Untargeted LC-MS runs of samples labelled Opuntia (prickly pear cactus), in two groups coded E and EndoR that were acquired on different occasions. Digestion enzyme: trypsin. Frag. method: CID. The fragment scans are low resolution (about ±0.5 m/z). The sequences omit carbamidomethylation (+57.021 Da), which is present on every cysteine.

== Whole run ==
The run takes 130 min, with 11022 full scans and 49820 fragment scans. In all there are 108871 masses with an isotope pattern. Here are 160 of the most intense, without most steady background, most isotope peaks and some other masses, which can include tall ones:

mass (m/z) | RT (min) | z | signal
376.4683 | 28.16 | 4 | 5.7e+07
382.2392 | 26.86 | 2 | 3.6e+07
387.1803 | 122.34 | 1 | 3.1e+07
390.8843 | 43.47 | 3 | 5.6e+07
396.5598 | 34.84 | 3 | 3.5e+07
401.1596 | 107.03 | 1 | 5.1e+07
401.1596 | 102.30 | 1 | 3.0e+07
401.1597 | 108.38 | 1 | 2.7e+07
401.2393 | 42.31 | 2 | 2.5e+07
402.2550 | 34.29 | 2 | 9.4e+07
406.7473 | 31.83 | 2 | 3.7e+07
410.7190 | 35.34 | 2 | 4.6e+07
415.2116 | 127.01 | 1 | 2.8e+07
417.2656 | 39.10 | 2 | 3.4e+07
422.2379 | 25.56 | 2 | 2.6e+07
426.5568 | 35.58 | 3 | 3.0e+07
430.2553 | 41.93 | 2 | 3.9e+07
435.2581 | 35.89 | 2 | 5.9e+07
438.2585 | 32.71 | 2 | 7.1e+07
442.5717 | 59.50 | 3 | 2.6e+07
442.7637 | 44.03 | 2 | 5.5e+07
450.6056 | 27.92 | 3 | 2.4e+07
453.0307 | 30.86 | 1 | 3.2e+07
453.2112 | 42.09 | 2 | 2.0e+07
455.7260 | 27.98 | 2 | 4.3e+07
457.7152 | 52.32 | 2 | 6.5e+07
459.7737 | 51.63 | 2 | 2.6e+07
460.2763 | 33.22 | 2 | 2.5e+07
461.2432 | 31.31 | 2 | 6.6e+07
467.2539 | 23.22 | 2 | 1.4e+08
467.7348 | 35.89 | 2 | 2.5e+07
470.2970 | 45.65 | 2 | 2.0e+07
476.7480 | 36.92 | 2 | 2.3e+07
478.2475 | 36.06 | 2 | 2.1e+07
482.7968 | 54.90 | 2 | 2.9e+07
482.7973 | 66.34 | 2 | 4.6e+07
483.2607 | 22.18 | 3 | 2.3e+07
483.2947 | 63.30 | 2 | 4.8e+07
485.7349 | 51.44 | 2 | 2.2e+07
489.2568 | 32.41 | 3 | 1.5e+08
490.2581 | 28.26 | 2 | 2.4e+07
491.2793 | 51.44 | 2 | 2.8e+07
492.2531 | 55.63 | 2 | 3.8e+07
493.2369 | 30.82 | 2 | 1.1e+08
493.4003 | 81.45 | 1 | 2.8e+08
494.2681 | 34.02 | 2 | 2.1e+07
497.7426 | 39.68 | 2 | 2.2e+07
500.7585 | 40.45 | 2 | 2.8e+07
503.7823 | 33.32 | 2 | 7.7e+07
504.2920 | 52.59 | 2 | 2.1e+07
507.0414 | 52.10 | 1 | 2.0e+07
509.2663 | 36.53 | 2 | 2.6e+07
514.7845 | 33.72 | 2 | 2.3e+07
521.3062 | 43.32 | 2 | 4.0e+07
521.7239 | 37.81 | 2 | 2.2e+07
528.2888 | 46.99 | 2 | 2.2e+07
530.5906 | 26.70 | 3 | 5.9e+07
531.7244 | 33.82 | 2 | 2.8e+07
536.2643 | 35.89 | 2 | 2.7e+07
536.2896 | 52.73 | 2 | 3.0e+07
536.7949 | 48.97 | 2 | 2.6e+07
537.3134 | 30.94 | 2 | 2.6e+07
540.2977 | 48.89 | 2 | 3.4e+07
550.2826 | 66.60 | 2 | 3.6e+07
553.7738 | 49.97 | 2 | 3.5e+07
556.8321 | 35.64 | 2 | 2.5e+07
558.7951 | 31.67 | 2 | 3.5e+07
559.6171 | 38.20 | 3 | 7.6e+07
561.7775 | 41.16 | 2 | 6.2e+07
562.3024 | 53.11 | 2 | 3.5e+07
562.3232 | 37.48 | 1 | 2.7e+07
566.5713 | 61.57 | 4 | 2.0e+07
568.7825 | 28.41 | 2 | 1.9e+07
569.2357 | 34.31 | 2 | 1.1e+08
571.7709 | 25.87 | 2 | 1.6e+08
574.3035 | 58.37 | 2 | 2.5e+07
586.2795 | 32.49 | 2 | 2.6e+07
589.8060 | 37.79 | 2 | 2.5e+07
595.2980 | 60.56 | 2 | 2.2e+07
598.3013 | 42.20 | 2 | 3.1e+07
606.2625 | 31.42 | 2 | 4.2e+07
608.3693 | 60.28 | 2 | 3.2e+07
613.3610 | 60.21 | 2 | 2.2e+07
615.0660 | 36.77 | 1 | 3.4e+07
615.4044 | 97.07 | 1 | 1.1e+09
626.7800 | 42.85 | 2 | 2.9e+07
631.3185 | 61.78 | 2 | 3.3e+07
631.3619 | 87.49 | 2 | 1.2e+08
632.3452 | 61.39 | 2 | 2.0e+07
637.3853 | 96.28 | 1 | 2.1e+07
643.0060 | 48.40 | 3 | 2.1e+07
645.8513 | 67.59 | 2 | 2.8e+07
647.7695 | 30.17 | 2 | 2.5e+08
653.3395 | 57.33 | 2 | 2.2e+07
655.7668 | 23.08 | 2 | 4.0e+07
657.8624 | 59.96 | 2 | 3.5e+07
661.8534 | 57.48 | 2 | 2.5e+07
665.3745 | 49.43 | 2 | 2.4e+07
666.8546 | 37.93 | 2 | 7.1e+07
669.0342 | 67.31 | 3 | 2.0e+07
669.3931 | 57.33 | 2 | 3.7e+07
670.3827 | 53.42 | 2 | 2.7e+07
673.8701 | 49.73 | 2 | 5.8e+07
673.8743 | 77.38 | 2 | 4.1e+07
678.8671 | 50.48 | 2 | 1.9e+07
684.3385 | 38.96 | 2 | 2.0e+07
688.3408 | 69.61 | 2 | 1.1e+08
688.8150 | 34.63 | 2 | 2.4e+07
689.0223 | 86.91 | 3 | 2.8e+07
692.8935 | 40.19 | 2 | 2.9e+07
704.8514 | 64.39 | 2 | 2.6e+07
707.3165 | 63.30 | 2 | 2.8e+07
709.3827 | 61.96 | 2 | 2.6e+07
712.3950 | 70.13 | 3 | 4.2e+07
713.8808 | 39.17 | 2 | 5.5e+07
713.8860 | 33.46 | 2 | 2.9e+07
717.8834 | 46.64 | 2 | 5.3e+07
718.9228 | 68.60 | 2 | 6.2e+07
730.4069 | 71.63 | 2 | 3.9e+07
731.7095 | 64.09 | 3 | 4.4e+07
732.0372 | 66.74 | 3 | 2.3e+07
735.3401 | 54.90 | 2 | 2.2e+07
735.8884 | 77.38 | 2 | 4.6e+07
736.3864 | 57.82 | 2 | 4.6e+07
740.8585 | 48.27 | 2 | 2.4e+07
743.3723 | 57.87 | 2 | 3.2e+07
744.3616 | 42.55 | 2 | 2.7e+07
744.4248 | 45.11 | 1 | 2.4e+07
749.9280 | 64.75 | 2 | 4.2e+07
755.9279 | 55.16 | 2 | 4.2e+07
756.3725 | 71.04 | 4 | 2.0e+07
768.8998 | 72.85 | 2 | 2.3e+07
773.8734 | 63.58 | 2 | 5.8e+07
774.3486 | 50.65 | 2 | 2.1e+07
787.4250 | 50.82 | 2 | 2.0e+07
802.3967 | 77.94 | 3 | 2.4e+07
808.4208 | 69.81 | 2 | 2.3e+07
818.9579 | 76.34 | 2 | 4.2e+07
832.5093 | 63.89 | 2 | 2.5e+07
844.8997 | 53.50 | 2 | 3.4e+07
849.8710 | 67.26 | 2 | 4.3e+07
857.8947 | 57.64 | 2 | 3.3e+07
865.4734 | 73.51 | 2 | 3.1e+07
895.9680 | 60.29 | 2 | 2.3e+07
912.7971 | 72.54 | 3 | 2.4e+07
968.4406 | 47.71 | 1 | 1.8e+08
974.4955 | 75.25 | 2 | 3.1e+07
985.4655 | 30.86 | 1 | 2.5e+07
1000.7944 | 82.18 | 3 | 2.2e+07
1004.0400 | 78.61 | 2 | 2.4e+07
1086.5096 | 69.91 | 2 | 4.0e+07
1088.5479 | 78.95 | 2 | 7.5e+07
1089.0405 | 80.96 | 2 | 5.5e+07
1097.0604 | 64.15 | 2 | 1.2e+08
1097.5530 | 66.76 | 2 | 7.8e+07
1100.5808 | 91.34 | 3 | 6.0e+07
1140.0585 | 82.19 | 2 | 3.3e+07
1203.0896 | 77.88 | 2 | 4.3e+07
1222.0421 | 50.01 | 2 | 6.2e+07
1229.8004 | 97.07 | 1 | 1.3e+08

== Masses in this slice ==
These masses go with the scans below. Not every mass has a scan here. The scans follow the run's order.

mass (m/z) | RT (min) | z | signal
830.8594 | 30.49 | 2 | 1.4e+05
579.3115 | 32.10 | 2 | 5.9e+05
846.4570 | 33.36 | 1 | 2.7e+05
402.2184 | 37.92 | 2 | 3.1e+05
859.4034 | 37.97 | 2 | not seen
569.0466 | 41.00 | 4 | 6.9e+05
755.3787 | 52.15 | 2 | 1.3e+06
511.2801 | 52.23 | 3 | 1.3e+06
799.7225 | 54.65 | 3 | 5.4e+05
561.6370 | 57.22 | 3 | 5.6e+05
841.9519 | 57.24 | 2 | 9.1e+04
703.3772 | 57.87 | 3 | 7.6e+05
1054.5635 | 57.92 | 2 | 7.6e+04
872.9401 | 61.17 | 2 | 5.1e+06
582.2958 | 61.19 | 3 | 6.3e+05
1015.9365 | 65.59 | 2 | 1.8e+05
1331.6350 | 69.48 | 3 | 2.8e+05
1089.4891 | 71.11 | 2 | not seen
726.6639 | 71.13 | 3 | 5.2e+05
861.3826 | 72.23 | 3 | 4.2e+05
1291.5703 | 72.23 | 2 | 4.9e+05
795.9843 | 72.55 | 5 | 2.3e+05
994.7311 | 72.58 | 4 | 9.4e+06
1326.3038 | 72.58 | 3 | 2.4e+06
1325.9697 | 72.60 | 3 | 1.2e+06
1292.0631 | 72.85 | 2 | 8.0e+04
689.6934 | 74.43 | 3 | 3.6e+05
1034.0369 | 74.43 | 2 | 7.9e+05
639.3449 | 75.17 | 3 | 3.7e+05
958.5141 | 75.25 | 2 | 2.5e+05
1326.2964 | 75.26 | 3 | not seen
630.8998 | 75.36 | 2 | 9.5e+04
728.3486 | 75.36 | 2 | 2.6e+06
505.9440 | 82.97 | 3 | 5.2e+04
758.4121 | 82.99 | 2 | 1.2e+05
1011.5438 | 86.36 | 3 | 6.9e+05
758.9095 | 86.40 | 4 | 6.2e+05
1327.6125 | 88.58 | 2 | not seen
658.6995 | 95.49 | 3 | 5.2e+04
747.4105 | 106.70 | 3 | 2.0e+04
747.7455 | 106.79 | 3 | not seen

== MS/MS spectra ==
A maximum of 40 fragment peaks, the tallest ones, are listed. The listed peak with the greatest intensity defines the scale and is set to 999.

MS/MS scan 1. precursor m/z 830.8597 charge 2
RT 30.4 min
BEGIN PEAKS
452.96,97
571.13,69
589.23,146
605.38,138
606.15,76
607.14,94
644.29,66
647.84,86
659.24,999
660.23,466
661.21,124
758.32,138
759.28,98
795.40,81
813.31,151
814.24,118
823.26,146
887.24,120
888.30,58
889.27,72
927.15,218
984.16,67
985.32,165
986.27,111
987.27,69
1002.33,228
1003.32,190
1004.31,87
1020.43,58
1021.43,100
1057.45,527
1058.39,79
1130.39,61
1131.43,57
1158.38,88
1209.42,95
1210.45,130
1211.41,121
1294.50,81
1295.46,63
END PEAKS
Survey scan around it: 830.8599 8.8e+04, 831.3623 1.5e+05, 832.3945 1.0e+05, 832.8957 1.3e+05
Annotated peaks: y5 (659.24) | y6 +V (758.32) | y7 +E (887.24) | y9 +NE (1130.39) | b9 (1002.33) | b9-18 (984.16) | b9-17 (985.32) | b11-18 (1210.45) | y5 iso1 (660.23) | y7 iso1 (888.30) | b9-17 iso1 (986.27)
Matches: {"LCDAANEEVPEEER": 0.90}

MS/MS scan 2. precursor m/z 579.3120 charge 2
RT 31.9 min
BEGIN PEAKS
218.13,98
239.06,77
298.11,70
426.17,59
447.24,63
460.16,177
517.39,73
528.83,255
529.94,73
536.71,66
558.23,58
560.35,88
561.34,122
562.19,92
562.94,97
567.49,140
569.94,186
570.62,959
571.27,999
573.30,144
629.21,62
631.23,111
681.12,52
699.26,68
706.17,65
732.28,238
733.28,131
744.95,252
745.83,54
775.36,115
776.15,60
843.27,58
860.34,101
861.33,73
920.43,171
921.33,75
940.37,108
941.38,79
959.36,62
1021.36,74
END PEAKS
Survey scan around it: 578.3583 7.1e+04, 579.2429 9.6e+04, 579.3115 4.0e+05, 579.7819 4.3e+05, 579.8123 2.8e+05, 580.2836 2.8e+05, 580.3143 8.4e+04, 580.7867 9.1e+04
Annotated peaks: y2 +AK (218.13) | y4 +ND (447.24) | y5 +L (560.35) | y6 +A (631.23) | y7 +T (732.28) | y8 +Q (860.34) | y9 +V (959.36) | y10^2 +P (528.83) | b3 +TPV (298.11) | b4 +Q (426.17) | b9 (940.37) | y8-17 (843.27) | parent-18^2 (570.62) | parent-17^2 (571.27) | y7 iso1 (733.28)
Matches: {"TPVQTALNDAK": 0.99}

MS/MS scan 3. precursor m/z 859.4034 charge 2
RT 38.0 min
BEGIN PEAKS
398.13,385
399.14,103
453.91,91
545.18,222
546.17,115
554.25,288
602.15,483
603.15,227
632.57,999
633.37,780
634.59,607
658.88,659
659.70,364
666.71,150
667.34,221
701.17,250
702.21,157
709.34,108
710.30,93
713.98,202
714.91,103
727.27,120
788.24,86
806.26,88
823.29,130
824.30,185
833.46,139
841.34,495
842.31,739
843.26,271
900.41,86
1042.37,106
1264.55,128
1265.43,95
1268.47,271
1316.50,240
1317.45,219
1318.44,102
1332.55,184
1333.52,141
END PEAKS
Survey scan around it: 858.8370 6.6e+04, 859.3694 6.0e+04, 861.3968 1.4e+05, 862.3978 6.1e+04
Annotated peaks: y5 (545.18) | y7 +DQ (788.24) | y12 (1316.50) | y12^2 (658.88)
Matches: {"LCQPPCSSDQSGLLR": 0.90}

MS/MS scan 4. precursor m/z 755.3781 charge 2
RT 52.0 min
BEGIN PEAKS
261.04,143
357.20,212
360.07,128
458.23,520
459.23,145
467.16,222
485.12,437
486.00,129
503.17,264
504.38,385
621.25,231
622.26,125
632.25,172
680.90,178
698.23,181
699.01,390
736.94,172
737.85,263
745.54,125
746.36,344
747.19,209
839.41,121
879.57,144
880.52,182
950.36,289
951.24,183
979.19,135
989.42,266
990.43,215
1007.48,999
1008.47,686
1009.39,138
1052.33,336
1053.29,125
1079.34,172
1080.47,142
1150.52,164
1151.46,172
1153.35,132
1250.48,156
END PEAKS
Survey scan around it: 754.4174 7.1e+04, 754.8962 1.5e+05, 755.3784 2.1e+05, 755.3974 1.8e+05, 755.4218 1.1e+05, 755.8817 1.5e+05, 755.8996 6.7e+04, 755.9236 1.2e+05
Annotated peaks: y3 +PIK (357.20) | y4 +T (458.23) | y5 +Y (621.25) | y9 (1079.34) | y10 +A (1150.52) | b2 +ME (261.04) | b3 +V (360.07) | b9 (1052.33) | b10 +T (1153.35) | b11 +P (1250.48) | y12-18^2 (680.90) | parent-18^2 (746.36) | y4 iso1 (459.23) | y5 iso1 (622.26) | b9 iso1 (1053.29) | y9 iso1 (1080.47)
Matches: {"MEVATDEIYTPIK": 0.65, "MEVATDELYTPIK": 0.35}
I/L variants: identical fragment masses.

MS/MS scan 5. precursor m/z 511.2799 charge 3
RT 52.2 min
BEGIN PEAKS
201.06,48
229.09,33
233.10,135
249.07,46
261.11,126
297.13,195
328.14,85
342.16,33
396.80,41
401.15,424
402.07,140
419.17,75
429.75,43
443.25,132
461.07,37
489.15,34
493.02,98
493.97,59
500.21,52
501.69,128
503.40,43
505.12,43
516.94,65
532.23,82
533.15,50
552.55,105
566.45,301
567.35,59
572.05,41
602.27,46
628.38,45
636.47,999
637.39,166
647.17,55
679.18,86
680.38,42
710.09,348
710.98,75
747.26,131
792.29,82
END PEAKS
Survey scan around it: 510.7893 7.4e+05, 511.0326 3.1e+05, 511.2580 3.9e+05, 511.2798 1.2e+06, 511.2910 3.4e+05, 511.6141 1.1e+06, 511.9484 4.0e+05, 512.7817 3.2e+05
Annotated peaks: y3 +PER (401.15) | y3^2 (201.06) | y4 +V (500.21) | y5 +F (647.17) | y9^2 (572.05) | y10^2 +E (636.47) | y11^2 +F (710.09) | b2 +IF (261.11) | b7^2 (443.25) | b8^2 +F (516.94) | b9^2 +V (566.45) | b11^2 +PE (679.18) | a2 (233.10) | y3 iso1 (402.07)
Matches: {"IFERPLEFVPER": 0.99}

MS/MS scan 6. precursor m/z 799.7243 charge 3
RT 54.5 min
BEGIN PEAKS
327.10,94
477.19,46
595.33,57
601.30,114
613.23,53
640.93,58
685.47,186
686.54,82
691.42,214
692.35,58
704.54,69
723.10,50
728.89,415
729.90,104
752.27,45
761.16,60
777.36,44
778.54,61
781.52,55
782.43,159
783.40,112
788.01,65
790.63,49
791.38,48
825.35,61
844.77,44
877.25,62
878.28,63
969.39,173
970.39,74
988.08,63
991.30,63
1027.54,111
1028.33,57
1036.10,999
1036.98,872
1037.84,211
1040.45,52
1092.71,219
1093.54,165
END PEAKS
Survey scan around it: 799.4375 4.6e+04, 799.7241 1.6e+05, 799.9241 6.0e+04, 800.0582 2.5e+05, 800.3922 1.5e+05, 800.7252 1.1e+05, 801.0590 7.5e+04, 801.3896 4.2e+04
Annotated peaks: y4 (477.19) | y8 (877.25) | y20^2 (1036.10) | y20^3 (691.42) | y21^2 +L (1092.71) | y21^3 (728.89) | b3 +VNL (327.10) | b6 +PNG (595.33) | b14^2 (704.54) | b16^2 +IE (825.35) | a10 (969.39)
Matches: {"VNLPNGDMVGHTGDIEATVVACK": 0.90}

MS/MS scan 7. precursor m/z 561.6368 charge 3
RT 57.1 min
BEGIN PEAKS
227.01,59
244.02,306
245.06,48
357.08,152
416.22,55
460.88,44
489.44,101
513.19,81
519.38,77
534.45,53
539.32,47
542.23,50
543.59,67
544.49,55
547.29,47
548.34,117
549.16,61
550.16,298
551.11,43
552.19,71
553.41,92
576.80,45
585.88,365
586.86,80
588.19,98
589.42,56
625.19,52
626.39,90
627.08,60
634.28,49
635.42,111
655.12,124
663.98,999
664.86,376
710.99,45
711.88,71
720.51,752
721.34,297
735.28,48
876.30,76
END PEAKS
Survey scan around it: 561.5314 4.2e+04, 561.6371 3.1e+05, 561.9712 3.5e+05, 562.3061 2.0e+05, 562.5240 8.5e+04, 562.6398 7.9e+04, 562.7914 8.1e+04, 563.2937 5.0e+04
Annotated peaks: y3 +IQR (416.22) | y5 +TA (588.19) | y6 +F (735.28) | y9^2 +NHL (550.16) | y10^2 +A (585.88) | y11^2 +V (635.42) | y12^2 +G (663.98) | y13^2 +I (720.51) | b2 +DQ (244.02) | b3 +I (357.08) | b5 +GV (513.19) | b10^2 (548.34) | b12^2 +TA (634.28) | y11-18^2 (626.39) | b2-17 (227.01) | y12-18^2 or y12-17^2 (655.12)
Matches: {"DQIGVANHLFTAIQR": 0.99}

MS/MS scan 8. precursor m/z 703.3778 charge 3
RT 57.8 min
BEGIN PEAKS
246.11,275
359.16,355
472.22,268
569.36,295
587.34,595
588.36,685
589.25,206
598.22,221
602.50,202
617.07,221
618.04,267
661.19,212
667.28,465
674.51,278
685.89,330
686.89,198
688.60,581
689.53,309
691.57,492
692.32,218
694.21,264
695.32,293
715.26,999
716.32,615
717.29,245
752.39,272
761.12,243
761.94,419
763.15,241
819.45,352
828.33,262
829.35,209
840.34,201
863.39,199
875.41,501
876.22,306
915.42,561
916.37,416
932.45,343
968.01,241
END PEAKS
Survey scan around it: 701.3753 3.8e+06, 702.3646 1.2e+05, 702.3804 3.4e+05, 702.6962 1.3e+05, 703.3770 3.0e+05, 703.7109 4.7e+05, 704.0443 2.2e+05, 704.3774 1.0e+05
Annotated peaks: y2 +AR (246.11) | y3 +I (359.16) | y4 +I (472.22) | y5 +D (587.34) | y6 +Q (715.26) | y7 +L (828.33) | y8 +S (915.42) | y11^2 +CSA (617.07) | b5 (661.19) | b13^2 (761.12) | b16^2 +DII (932.45) | b10-18^2 (588.36) | b13-18^2 (752.39) | b7 or b15^2 (875.41) | y8 iso1 (916.37)
Matches: {"LKQQYTLCSASLQDIIAR": 0.99}

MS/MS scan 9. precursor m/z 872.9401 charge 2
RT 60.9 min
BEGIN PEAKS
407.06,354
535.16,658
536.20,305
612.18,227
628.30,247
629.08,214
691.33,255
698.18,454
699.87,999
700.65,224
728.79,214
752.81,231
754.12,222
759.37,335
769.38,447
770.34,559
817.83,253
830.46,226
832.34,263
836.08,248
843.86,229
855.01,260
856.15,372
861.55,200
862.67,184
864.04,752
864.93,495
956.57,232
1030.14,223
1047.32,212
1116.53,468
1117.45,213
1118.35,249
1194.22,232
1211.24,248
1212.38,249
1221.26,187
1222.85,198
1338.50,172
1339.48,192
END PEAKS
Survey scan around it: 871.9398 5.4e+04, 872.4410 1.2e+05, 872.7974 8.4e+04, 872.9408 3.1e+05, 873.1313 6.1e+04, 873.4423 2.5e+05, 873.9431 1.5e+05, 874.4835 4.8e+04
Annotated peaks: y4 (407.06) | y5 +K (535.16) | y6 +Y (698.18) | y7 +A (769.38) | y10 +SFI (1116.53) | y13^2 +QCI (759.37) | b9 (1047.32) | b11 +YK (1338.50) | b5-17 (612.18) | parent-18^2 (864.04) | y5 iso1 (536.20) | y10 iso1 (1117.45)
Matches: {"QVQCISFIAYKPAGY": 0.99}

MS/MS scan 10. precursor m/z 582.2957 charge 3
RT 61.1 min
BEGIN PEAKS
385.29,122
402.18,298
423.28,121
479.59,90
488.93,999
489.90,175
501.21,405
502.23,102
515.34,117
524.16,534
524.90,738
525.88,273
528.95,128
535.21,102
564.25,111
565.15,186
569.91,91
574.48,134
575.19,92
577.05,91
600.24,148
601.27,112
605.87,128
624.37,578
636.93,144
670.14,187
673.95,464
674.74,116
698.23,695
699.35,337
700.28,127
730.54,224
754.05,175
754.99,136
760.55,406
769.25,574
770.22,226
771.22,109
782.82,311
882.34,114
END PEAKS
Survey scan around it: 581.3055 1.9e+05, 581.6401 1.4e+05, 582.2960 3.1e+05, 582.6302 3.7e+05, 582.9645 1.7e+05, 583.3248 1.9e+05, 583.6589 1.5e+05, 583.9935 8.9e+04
Same neutral mass as scan 9, at another charge and at about the same time. The peaks in common include scan 9's y5, y6 and y7.
Annotated peaks: y5 (535.21) | y6 +Y (698.23) | y7 +A (769.25) | y7^2 (385.29) | y8 +I (882.34) | b8^2 (488.93) | b9^2 +A (524.16) | b10^2 +Y (605.87) | b11^2 +K (670.14) | b13^2 +PA (754.05) | b14^2 +G (782.82) | y9^2 or b9-18^2 (515.34) | y6 iso1 (699.35) | y7 iso1 (770.22)
Matches: {"QVQCISFIAYKPAGY": 0.99}

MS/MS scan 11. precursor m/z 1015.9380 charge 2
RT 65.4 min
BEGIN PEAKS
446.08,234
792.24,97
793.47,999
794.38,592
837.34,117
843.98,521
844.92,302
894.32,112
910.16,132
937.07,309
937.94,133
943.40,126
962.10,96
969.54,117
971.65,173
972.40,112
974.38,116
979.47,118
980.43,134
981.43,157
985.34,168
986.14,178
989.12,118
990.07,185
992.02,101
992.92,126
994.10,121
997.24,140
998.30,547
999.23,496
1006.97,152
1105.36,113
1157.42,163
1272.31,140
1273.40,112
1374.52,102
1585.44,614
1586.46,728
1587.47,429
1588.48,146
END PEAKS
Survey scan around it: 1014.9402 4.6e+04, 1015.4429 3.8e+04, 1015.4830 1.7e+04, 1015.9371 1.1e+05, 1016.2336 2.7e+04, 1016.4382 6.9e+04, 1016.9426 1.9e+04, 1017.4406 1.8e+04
Annotated peaks: y6 (837.34) | y7 +C (997.24) | y8 +C (1157.42) | y9 +D (1272.31) | y12 +PDT (1585.44) | y12^2 (793.47) | y13^2 +T (843.98) | y14^2 +W (937.07) | y15^2 +S (980.43) | b4 (446.08) | parent-18^2 (1006.97) | y9 iso1 (1273.40) | y12 iso1 (1586.46)
Matches: {"ASWTPDTDCCEWYLVK": 0.99}

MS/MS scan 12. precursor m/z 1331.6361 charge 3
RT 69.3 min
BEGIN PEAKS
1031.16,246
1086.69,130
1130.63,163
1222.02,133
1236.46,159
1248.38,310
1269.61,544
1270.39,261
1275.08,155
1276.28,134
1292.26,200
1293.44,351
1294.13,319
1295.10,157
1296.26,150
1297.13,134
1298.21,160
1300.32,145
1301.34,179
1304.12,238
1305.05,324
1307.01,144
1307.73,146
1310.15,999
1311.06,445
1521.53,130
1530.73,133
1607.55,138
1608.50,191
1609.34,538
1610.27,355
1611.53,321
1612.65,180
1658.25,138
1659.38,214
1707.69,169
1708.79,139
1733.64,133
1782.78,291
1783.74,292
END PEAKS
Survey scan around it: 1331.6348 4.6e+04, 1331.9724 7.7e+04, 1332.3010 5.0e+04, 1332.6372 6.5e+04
Annotated peaks: y11 (1248.38) | y15 (1607.55) | y21^2 (1130.63) | y27^2 (1530.73) | y30^2 +VGV (1658.25) | y31^2 +V (1707.69) | y34^3 +PM[Oxidation]F (1269.61) | b22^2 (1236.46) | b32^2 (1782.78) | b23^2 or y35^3 (1293.44)
Matches: {"DAPM[Oxidation]FVVGVNEHEYKPDLDIVSNASCTTNCLAPLAK via the M+1 peak": 0.85}

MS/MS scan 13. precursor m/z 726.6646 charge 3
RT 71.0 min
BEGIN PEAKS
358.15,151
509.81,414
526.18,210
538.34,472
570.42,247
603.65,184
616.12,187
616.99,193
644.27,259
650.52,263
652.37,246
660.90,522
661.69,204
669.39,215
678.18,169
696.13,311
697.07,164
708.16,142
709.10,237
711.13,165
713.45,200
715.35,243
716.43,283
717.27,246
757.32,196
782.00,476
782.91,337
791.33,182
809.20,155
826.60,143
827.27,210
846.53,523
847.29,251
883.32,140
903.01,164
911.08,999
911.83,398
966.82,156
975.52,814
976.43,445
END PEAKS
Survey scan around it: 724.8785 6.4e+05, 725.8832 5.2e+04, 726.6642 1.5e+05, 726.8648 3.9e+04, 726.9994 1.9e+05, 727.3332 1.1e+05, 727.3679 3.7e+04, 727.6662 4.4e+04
Annotated peaks: y4 (526.18) | y9^2 (509.81) | y10^2 +G (538.34) | y11^2 +M (603.65) | y12^2 +N (660.90) | y14^2 +IE (782.00) | y15^2 +E (846.53) | y16^2 +E (911.08) | y17^2 +E (975.52) | b3 +DLE (358.15) | b5 +EE (616.12) | b12^2 (678.18) | b14^2 +LN (791.33) | b15^2 +A (827.27)
Matches: {"DLEEEIENMGGHLNAYTSR": 0.99}

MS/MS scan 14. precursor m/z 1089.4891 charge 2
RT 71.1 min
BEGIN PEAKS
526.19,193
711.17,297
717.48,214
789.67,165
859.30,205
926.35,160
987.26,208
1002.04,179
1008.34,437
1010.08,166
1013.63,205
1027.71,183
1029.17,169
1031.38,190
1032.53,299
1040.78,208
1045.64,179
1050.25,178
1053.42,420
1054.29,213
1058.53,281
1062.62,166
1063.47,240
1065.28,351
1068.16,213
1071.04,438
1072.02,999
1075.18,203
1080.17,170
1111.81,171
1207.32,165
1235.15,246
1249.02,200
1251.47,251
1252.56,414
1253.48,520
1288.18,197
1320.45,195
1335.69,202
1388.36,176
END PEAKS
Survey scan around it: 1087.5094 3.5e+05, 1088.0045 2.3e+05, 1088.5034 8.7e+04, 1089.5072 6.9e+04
Annotated peaks: y4 (526.19) | y12 (1320.45) | y6 or b6-18 (711.17) | y10 or a9 (1075.18) | parent-18^2 (1080.17)
Matches: {"DLEEEIENMGGHLNAYTSR": 0.90}

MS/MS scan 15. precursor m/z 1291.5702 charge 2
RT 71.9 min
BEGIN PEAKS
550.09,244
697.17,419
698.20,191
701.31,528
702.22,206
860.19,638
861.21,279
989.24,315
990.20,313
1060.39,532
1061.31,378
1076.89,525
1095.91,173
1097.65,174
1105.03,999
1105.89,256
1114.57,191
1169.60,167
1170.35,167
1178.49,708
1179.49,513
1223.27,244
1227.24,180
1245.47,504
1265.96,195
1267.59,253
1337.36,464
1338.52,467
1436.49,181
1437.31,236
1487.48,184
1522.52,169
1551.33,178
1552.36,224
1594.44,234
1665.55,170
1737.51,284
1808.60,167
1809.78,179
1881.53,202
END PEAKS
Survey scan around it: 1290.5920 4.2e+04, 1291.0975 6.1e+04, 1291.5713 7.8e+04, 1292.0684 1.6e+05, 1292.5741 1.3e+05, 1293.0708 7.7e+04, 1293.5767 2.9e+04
Annotated peaks: y4 (550.09) | y5 +F (697.17) | y6 +Y (860.19) | y7 +E (989.24) | y8 +A (1060.39) | y9 +Y (1223.27) | y10 +N (1337.36) | y11 +V (1436.49) | y13 +ND (1665.55) | y18^2 (1076.89) | y19^2 +G (1105.03) | y20^2 +F (1178.49) | b12 (1245.47) | b14 +NY (1522.52) | y19-18^2 (1095.91) | y5 iso1 (698.20) | y6 iso1 (861.21) | y8 iso1 (1061.31) | y10 iso1 (1338.52)
Matches: {"ILFGPSCAANDVNYAEYFNECK": 0.99}

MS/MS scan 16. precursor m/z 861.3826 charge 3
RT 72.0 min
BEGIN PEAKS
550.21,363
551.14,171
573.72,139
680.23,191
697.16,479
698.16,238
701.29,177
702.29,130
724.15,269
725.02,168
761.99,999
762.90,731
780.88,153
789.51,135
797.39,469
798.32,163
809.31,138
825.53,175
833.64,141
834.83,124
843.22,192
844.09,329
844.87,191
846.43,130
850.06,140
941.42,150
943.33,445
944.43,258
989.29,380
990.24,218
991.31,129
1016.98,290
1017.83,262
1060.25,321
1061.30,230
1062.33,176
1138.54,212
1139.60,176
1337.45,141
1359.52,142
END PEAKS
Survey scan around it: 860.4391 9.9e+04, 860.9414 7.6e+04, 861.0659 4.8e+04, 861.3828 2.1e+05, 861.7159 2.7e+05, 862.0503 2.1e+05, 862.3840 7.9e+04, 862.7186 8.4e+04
Same neutral mass as scan 15, in a different charge state and at about the same time. The peaks in common include scan 15's y4, y5, y7, y8 and y10.
Annotated peaks: y4 (550.21) | y5 +F (697.16) | y7 +EY (989.29) | y8 +A (1060.25) | y10 +NY (1337.45) | y13^2 +NDV (833.64) | b8 (846.43) | b11^2 +AND (573.72) | b13 +VN (1359.52) | b14^2 +Y (761.99) | b15^2 +A (797.39) | b17^2 +EY (943.33) | b18^2 +F (1016.98) | b20^2 +NE (1138.54) | y6-17 (843.22) | b13^2 or y5-17 (680.23) | y4 iso1 (551.14) | y5 iso1 (698.16) | y7 iso1 (990.24) | y8 iso1 (1061.30)
Matches: {"ILFGPSCAANDVNYAEYFNECK": 0.90}

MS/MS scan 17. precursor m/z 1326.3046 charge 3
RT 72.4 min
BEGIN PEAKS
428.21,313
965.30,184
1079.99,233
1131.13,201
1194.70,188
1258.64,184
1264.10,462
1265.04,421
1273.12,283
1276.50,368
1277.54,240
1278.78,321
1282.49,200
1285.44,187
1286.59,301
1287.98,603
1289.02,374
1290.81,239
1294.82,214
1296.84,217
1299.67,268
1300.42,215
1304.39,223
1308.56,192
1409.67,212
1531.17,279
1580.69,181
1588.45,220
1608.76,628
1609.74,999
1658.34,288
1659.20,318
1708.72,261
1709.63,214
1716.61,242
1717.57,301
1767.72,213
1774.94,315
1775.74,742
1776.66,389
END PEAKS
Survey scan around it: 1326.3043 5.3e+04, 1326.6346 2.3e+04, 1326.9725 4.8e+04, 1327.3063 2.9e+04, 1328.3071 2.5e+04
Annotated peaks: y4 (428.21) | y22^2 (1194.70) | y23^2 +Y (1276.50) | y25^2 +HE (1409.67) | y27^2 +NE (1531.17) | y28^2 +V (1580.69) | y29^2 +G (1608.76) | y30^2 +V (1658.34) | y34^3 (1264.10) | y35^3 +A (1287.98) | b12 (1296.84) | b15 +EYK (1716.61) | b17^2 +PD (965.30) | b23^2 (1285.44) | b32^2 (1774.94) | b15 iso1 (1717.57)
Matches: {"DAPMFVVGVNEHEYKPDLDIVSNASCTTNCLAPLAK via the M+1 peak": 0.35, "DAPMFVVGVNEHEYKPDLDIVSN[Deamidated]ASCTTNCLAPLAK": 0.25, "DAPMFVVGVNEHEYKPDLDIVSNASCTTN[Deamidated]CLAPLAK": 0.25}

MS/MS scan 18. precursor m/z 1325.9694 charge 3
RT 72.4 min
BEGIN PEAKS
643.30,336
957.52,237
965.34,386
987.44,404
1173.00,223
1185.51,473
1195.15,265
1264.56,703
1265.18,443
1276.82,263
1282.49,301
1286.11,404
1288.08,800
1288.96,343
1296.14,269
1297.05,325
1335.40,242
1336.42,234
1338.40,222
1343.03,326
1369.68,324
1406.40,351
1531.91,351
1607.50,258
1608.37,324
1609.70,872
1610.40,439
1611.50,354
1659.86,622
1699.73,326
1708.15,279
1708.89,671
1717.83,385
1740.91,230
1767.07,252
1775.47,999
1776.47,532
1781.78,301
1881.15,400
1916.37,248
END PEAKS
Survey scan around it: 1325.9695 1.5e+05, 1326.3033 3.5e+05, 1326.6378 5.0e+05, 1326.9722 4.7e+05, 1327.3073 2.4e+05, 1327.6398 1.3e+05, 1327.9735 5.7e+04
Annotated peaks: y9 (987.44) | y12 +SCT (1335.40) | y13 +A (1406.40) | y15 +SN (1607.50) | y31^2 (1708.15) | y32^2 +F (1781.78) | b17^2 (965.34) | b23^2 (1286.11) | b6-18 (643.30) | b26-18^3 (957.52) | y12 iso1 (1336.42)
Matches: {"DAPMFVVGVNEHEYKPDLDIVSNASCTTNCLAPLAK": 0.90}

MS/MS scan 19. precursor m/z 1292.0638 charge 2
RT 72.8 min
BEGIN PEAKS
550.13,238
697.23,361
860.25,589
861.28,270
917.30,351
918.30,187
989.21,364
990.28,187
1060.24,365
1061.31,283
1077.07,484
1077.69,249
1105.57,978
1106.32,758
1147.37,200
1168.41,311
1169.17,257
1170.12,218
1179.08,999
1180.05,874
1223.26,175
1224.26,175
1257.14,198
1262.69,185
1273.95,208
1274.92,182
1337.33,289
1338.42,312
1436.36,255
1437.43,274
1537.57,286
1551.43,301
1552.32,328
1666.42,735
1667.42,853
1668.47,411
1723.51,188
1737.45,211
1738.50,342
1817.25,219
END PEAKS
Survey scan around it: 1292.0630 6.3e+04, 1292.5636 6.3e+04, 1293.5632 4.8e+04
Compared with scan 16, this peptide measures about 0.99 Da heavier. Recurring here: that scan's y4, y5, y7, y8 and y10.
Annotated peaks: y4 (550.13) | y5 +F (697.23) | y6 +Y (860.25) | y7 +E (989.21) | y8 +A (1060.24) | y9 +Y (1223.26) | y10 +N (1337.33) | y11 +V (1436.36) | y12 +D (1551.43) | y13 +N[Deamidated] (1666.42) | y14 +A (1737.45) | y18^2 (1077.07) | y19^2 +G (1105.57) | y20^2 +F (1179.08) | b9 (917.30) | b11 +N[Deamidated]D (1147.37) | b16 (1723.51) | y6 iso1 (861.28) | b9 iso1 (918.30) | y7 iso1 (990.28) | y8 iso1 (1061.31) | y11 iso1 (1437.43) | y12 iso1 (1552.32) | y13 iso1 (1667.42)
Matches: {"ILFGPSCAAN[Deamidated]DVNYAEYFNECK": 0.65, "ILFGPSCAANDVN[Deamidated]YAEYFNECK": 0.30}
Same sequence; the site is what is uncertain.

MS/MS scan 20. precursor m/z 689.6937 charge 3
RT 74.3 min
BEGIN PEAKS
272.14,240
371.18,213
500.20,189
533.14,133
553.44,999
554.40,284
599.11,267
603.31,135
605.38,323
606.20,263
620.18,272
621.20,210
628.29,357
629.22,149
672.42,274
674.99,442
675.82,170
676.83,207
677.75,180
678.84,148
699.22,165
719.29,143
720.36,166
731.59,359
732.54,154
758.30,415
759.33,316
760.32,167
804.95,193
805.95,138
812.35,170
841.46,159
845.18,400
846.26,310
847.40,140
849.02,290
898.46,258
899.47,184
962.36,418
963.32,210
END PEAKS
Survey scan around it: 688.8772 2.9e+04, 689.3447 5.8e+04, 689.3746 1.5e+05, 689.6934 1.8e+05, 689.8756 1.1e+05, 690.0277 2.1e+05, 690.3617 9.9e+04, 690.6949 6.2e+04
Annotated peaks: y2 +PR (272.14) | y3 +V (371.18) | y4 +E (500.20) | y5 +Q (628.29) | y6 +A (699.22) | y7 +I (812.35) | y10^2 +PPV (553.44) | y12^2 +NE (674.99) | y13^2 +L (731.59) | y14^2 +F (804.95) | b6 (719.29) | b8 +NE (962.36) | b13^2 (720.36) | b15^2 +QE (849.02) | b16^2 +V (898.46) | y5 iso1 (629.22) | b8 iso1 (963.32)
Matches: {"SNWAFLNEPPVIAQEVPR": 0.99}

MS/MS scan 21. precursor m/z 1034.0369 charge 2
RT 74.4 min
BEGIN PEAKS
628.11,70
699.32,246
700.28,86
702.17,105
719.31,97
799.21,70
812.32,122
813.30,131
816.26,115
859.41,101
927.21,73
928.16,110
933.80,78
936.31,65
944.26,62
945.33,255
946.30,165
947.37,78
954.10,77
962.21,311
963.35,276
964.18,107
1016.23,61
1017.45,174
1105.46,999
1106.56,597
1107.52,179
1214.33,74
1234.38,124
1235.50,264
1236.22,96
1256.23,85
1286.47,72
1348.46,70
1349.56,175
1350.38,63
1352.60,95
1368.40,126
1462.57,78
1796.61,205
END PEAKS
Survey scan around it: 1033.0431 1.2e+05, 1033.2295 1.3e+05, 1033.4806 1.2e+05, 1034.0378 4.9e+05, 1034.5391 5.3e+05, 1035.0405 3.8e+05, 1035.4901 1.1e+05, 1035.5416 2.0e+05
Same neutral mass as scan 20, in a different charge state and at about the same time. Shared peaks include scan 20's b6, b8, y5, y6 and y7.
Annotated peaks: y5 (628.11) | y6 +A (699.32) | y7 +I (812.32) | y10 +PPV (1105.46) | y11 +E (1234.38) | y12 +N (1348.46) | y16^2 (933.80) | b6 (719.31) | b8 +NE (962.21) | b12 (1368.40) | b6-17 (702.17) | b7-17 (816.26) | b8-18 (944.26) | b8-17 (945.33) | y6 iso1 (700.28) | b8-17 iso1 (946.30) | y10 iso1 (1106.56)
Matches: {"SNWAFLNEPPVIAQEVPR": 0.90}

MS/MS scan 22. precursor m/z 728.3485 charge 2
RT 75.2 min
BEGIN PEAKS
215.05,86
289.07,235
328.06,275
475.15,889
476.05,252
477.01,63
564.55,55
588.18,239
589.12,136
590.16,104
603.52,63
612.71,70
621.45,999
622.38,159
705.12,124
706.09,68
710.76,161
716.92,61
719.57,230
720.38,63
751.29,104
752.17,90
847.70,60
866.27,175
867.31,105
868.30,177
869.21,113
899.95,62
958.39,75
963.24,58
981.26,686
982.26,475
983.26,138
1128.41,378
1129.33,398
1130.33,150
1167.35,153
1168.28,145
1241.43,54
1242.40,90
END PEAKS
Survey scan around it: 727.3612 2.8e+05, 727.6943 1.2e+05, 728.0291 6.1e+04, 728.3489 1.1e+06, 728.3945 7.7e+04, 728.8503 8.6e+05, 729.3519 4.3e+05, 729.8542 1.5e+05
Annotated peaks: y2 +NR (289.07) | y4 +LW (588.18) | y5 +Y (751.29) | y6 +D (866.27) | y7 +D (981.26) | y8 +F (1128.41) | y8^2 (564.55) | y9 +I (1241.43) | y9^2 (621.45) | b2 +DV (215.05) | b3 +I (328.06) | b6 +FDD (705.12) | b7 +Y (868.30) | b9 +LW (1167.35) | y3 or b4 (475.15) | parent-18^2 (719.57) | b6 iso1 (706.09) | y6 iso1 (867.31) | b7 iso1 (869.21) | y7 iso1 (982.26)
Matches: {"DVIFDDYLWNR": 0.99}

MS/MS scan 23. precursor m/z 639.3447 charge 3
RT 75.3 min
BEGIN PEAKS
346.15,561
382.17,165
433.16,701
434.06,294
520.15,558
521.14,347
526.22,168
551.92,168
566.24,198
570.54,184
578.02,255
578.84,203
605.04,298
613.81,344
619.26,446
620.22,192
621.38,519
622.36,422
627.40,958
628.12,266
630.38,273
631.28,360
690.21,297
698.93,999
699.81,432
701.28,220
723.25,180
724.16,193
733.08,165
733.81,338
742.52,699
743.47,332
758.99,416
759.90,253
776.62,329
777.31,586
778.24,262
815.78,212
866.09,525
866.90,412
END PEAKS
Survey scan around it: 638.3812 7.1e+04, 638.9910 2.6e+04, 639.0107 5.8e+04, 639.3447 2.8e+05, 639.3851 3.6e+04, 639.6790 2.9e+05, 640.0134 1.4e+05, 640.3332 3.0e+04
Annotated peaks: y3 +GNR (346.15) | y4 +S (433.16) | y5 +S (520.15) | y6 +V (619.26) | y7 +A (690.21) | y8 +S (777.31) | y16^2 (723.25) | y17^2 +A (758.99) | y18^2 +I (815.78) | y19^2 +T (866.09) | b13^2 (570.54) | b14^2 +S (613.81) | b16^2 +AV (698.93) | b17^2 +S (742.52) | b4-18 (382.17) | y6 iso1 (620.22) | y8 iso1 (778.24)
Matches: {"NATIAGALSGAIVSAVSSGNR": 0.99}

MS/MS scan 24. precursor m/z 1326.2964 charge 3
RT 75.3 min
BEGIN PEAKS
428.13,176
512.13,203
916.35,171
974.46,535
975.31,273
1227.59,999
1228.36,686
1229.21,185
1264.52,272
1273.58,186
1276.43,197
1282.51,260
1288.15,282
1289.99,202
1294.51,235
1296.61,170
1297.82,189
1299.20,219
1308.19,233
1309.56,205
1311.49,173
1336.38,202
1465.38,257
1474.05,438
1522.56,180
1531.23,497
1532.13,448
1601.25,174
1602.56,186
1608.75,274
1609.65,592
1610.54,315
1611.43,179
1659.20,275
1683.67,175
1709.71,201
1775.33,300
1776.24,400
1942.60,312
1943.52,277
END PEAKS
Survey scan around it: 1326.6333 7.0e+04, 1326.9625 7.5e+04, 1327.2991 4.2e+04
Annotated peaks: y4 (428.13) | y12 (1336.38) | y15 +SNA (1608.75) | y26^2 (1474.05) | y27^2 +N (1531.23) | y29^2 +GV (1609.65) | y30^2 +V (1659.20) | y34^3 (1264.52) | y35^3 +A (1288.15) | b9 (916.35) | b12 +NEH (1296.61) | b30^2 (1683.67) | b32^2 +LA (1775.33) | y26-18^2 (1465.38) | y23^2 or b23-18^2 (1276.43) | y27-18^2 or y27-17^2 (1522.56)
Matches: {"DAPMFVVGVNEHEYKPDLDIVSNASCTTN[Deamidated]CLAPLAK": 0.50, "DAPMFVVGVNEHEYKPDLDIVSN[Deamidated]ASCTTNCLAPLAK": 0.25}
Same sequence; the site is what is uncertain.

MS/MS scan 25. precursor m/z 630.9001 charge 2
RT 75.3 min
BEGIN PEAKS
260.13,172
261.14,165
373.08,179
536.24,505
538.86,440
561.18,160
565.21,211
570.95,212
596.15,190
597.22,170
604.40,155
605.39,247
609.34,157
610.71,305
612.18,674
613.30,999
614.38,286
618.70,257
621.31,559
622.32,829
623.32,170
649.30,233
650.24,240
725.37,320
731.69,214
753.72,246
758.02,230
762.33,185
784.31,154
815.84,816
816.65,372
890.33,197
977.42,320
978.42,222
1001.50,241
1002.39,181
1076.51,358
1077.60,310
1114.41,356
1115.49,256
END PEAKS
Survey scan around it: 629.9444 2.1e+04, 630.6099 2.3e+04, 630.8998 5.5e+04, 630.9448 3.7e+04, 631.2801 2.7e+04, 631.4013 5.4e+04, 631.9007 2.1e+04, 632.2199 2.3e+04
Annotated peaks: y2 +IK (260.13) | y3 +L (373.08) | y4 +Y (536.24) | y5 +I (649.30) | y6 +L (762.33) | y8 +TN (977.42) | y9 +V (1076.51) | y9^2 (538.86) | b6 (612.18) | b7 +I (725.37) | b9 +YL (1001.50) | b10 +I (1114.41) | y8 iso1 (978.42) | b9 iso1 (1002.39) | y9 iso1 (1077.60) | b10 iso1 (1115.49)
Matches: {"AIVTNLIYLIK": 0.99}

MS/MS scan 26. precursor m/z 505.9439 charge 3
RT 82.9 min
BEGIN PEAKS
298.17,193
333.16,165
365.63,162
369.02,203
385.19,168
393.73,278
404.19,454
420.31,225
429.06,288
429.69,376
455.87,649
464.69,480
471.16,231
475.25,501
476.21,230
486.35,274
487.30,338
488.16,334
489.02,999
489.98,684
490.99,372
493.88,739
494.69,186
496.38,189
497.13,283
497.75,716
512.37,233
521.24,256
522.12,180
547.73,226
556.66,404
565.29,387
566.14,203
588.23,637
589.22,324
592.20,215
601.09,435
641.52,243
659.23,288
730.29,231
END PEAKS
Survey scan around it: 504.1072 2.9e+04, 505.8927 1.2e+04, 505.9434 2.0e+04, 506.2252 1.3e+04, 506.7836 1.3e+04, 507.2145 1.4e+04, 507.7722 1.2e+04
Annotated peaks: y3 +VSK (333.16) | y4 +A (404.19) | y5 +A (475.25) | y6 +I (588.23) | y7 +A (659.23) | y8 +A (730.29) | y8^2 (365.63) | y10^2 +LQ (486.35) | y12^2 +SA (565.29) | y13^2 +A (601.09) | b7^2 (393.73) | b8^2 +A (429.06) | b9^2 +A (464.69) | b10^2 +I (521.24) | b11^2 +A (556.66) | b3-18 (369.02) | b8-18^2 (420.31) | b10-18^2 (512.37) | b11-18^2 (547.73) | y6 iso1 (589.22)
Matches: {"EWASALQAAIAAVSK": 0.99}

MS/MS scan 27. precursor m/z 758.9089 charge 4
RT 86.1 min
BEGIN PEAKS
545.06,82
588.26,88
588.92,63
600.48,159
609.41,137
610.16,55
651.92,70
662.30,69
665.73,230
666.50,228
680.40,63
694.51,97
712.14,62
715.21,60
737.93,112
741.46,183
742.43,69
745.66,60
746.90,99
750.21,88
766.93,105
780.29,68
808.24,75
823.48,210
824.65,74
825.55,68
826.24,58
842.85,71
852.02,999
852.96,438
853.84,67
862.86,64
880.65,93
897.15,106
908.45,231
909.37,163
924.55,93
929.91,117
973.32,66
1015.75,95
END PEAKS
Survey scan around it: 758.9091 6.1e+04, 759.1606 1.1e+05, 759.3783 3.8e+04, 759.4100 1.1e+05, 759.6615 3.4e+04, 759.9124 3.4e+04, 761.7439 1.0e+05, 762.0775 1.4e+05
Annotated peaks: y9^2 (545.06) | y10^2 +S (588.26) | y13^2 +DEL (766.93) | y14^2 +L (823.48) | y15^2 +G (852.02) | y16^2 +L (908.45) | y18^2 +TI (1015.75) | b5 (662.30) | b10^2 (609.41) | b12^2 +LG (694.51) | b17^2 (973.32) | b23^3 (897.15) | b16^2 or b24^3 (929.91)
Matches: {"YKELQDIITILGLDELSEEDRLTVAR": 0.99}

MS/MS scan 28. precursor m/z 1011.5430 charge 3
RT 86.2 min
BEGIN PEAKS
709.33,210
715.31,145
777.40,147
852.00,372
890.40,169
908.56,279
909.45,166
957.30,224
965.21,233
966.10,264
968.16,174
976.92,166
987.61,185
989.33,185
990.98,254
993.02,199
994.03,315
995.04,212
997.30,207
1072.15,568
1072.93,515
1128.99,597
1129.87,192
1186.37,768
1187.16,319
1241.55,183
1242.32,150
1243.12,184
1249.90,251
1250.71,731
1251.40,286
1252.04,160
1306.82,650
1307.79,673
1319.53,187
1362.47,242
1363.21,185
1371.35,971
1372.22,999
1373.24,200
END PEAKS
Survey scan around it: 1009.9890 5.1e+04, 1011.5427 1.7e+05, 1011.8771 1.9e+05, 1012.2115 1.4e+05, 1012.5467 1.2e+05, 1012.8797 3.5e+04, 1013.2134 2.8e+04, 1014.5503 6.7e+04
Annotated peaks: y15^2 (852.00) | y16^2 +L (908.56) | y17^2 +I (965.21) | y19^2 +IT (1072.15) | y20^2 +I (1128.99) | y21^2 +D (1186.37) | y23^2 +LQ (1306.82) | y24^2 +E (1371.35) | y25^3 +K (957.30) | b6 (777.40) | b7 +I (890.40) | y12^2 or y19-18^3 (709.33) | y6 or y19^3 (715.31)
Matches: {"YKELQDIITILGLDELSEEDRLTVAR": 0.90}

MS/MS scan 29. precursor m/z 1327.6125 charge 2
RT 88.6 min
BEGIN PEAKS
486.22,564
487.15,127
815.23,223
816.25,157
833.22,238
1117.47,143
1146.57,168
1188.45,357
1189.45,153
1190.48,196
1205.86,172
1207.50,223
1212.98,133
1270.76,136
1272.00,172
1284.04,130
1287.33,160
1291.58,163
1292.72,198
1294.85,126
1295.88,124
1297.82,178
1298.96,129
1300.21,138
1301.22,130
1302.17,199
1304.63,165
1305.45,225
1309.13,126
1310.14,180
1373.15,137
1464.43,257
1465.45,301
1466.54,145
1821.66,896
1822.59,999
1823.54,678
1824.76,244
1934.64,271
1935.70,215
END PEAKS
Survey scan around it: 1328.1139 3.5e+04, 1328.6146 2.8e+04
Annotated peaks: y4 (486.22) | y9 (1117.47) | y10 +A (1188.45) | y12 +FE (1464.43) | y15 +PFL (1821.66) | y16 +L (1934.64) | b6 (833.22) | b9 +PFL (1190.48) | b6-18 (815.23) | y4 iso1 (487.15) | y10 iso1 (1189.45) | y15 iso1 (1822.59) | y16 iso1 (1935.70)
Matches: {"YYETYLPFLFEACNDEIPDVR": 0.90}

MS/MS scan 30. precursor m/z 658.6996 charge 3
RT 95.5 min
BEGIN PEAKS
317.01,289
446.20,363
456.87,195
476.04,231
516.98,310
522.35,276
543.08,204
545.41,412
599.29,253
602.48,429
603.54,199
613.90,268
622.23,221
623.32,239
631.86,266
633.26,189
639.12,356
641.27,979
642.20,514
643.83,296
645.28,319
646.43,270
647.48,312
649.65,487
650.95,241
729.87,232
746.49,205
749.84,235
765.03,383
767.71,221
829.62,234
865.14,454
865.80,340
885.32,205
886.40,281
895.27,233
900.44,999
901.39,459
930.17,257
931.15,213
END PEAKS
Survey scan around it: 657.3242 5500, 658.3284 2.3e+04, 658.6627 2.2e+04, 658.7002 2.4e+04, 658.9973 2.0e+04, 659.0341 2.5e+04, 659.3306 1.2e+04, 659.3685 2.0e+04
Annotated peaks: y3 +AAR (317.01) | y4 +E (446.20) | y5 +A (516.98) | y10^2 (545.41) | b8 (885.32) | b14^2 (765.03) | b15^2 +E (829.62) | b16^2 +A (865.14) | b17^2 +A (900.44)
Matches: {"AQAQFLLIVVQM[Oxidation]VAEAAR": 0.60}

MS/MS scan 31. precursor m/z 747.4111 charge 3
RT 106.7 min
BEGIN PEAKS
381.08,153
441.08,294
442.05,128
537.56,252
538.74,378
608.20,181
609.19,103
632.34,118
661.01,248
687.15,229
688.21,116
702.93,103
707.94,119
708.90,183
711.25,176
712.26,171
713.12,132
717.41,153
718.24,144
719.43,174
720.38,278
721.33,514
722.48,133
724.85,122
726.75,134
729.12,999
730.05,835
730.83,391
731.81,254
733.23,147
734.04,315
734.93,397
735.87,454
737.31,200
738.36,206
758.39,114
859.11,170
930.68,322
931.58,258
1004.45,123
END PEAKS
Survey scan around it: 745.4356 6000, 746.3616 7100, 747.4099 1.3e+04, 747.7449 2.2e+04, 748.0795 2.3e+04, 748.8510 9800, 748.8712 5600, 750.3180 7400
Annotated peaks: y3 +FSK (381.08) | y5 +NI (608.20) | y10^2 (538.74) | b12^2 (632.34) | b18^2 (930.68) | b19^2 +F (1004.45) | y6-17 (719.43) | b13^2 or y12-18^2 (661.01)
Matches: {"FGMTPLLAAVYVGALQNIFSK": 0.60}

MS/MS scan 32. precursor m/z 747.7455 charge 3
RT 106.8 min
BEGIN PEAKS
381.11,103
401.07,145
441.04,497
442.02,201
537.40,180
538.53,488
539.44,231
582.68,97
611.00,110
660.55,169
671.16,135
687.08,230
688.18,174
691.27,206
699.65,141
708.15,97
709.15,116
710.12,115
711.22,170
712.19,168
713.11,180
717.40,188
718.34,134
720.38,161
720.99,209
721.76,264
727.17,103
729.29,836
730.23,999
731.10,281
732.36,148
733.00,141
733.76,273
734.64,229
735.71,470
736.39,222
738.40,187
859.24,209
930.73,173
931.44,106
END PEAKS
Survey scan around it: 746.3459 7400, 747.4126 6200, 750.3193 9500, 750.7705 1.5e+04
Annotated peaks: none
Matches: none found

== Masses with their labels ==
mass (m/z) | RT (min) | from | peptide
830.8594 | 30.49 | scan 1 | LCDAANEEVPEEER
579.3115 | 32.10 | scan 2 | TPVQTALNDAK
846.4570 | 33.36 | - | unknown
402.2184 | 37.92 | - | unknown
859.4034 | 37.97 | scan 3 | LCQPPCSSDQSGLLR
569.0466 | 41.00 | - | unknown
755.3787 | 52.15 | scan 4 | MEVATDEIYTPIK (I or L uncertain)
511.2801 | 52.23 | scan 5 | IFERPLEFVPER
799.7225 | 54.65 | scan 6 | VNLPNGDMVGHTGDIEATVVACK
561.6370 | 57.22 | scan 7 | DQIGVANHLFTAIQR
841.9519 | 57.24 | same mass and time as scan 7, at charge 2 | DQIGVANHLFTAIQR
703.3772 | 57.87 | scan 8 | LKQQYTLCSASLQDIIAR
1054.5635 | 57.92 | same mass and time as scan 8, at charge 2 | LKQQYTLCSASLQDIIAR
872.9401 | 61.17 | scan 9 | QVQCISFIAYKPAGY
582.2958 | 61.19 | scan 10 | QVQCISFIAYKPAGY
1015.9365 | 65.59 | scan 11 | ASWTPDTDCCEWYLVK
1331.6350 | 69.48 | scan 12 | DAPM[Oxidation]FVVGVNEHEYKPDLDIVSNASCTTNCLAPLAK via the M+1 peak
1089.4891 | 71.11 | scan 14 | DLEEEIENMGGHLNAYTSR
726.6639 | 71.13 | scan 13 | DLEEEIENMGGHLNAYTSR
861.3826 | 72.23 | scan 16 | ILFGPSCAANDVNYAEYFNECK
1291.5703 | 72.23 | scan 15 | ILFGPSCAANDVNYAEYFNECK
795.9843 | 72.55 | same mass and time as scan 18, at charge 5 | DAPMFVVGVNEHEYKPDLDIVSNASCTTNCLAPLAK
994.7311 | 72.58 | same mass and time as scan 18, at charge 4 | DAPMFVVGVNEHEYKPDLDIVSNASCTTNCLAPLAK
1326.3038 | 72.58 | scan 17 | DAPMFVVGVNEHEYKPDLDIVSNASCTTNCLAPLAK via the M+1 peak (modification uncertain)
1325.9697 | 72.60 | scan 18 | DAPMFVVGVNEHEYKPDLDIVSNASCTTNCLAPLAK
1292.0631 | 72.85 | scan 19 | ILFGPSCAAN[Deamidated]DVNYAEYFNECK (site uncertain)
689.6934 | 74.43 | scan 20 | SNWAFLNEPPVIAQEVPR
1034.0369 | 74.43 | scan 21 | SNWAFLNEPPVIAQEVPR
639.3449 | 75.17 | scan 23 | NATIAGALSGAIVSAVSSGNR
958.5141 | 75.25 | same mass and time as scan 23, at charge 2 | NATIAGALSGAIVSAVSSGNR
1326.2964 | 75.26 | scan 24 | DAPMFVVGVNEHEYKPDLDIVSNASCTTN[Deamidated]CLAPLAK (uncertain)
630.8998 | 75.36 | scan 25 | AIVTNLIYLIK
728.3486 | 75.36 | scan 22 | DVIFDDYLWNR
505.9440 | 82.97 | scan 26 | EWASALQAAIAAVSK
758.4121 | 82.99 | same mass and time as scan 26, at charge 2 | EWASALQAAIAAVSK
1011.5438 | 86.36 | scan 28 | YKELQDIITILGLDELSEEDRLTVAR
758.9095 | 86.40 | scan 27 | YKELQDIITILGLDELSEEDRLTVAR
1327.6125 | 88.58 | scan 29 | YYETYLPFLFEACNDEIPDVR
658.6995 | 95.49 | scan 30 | AQAQFLLIVVQM[Oxidation]VAEAAR (uncertain)
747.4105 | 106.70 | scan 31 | FGMTPLLAAVYVGALQNIFSK (uncertain)
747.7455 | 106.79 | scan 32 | unknown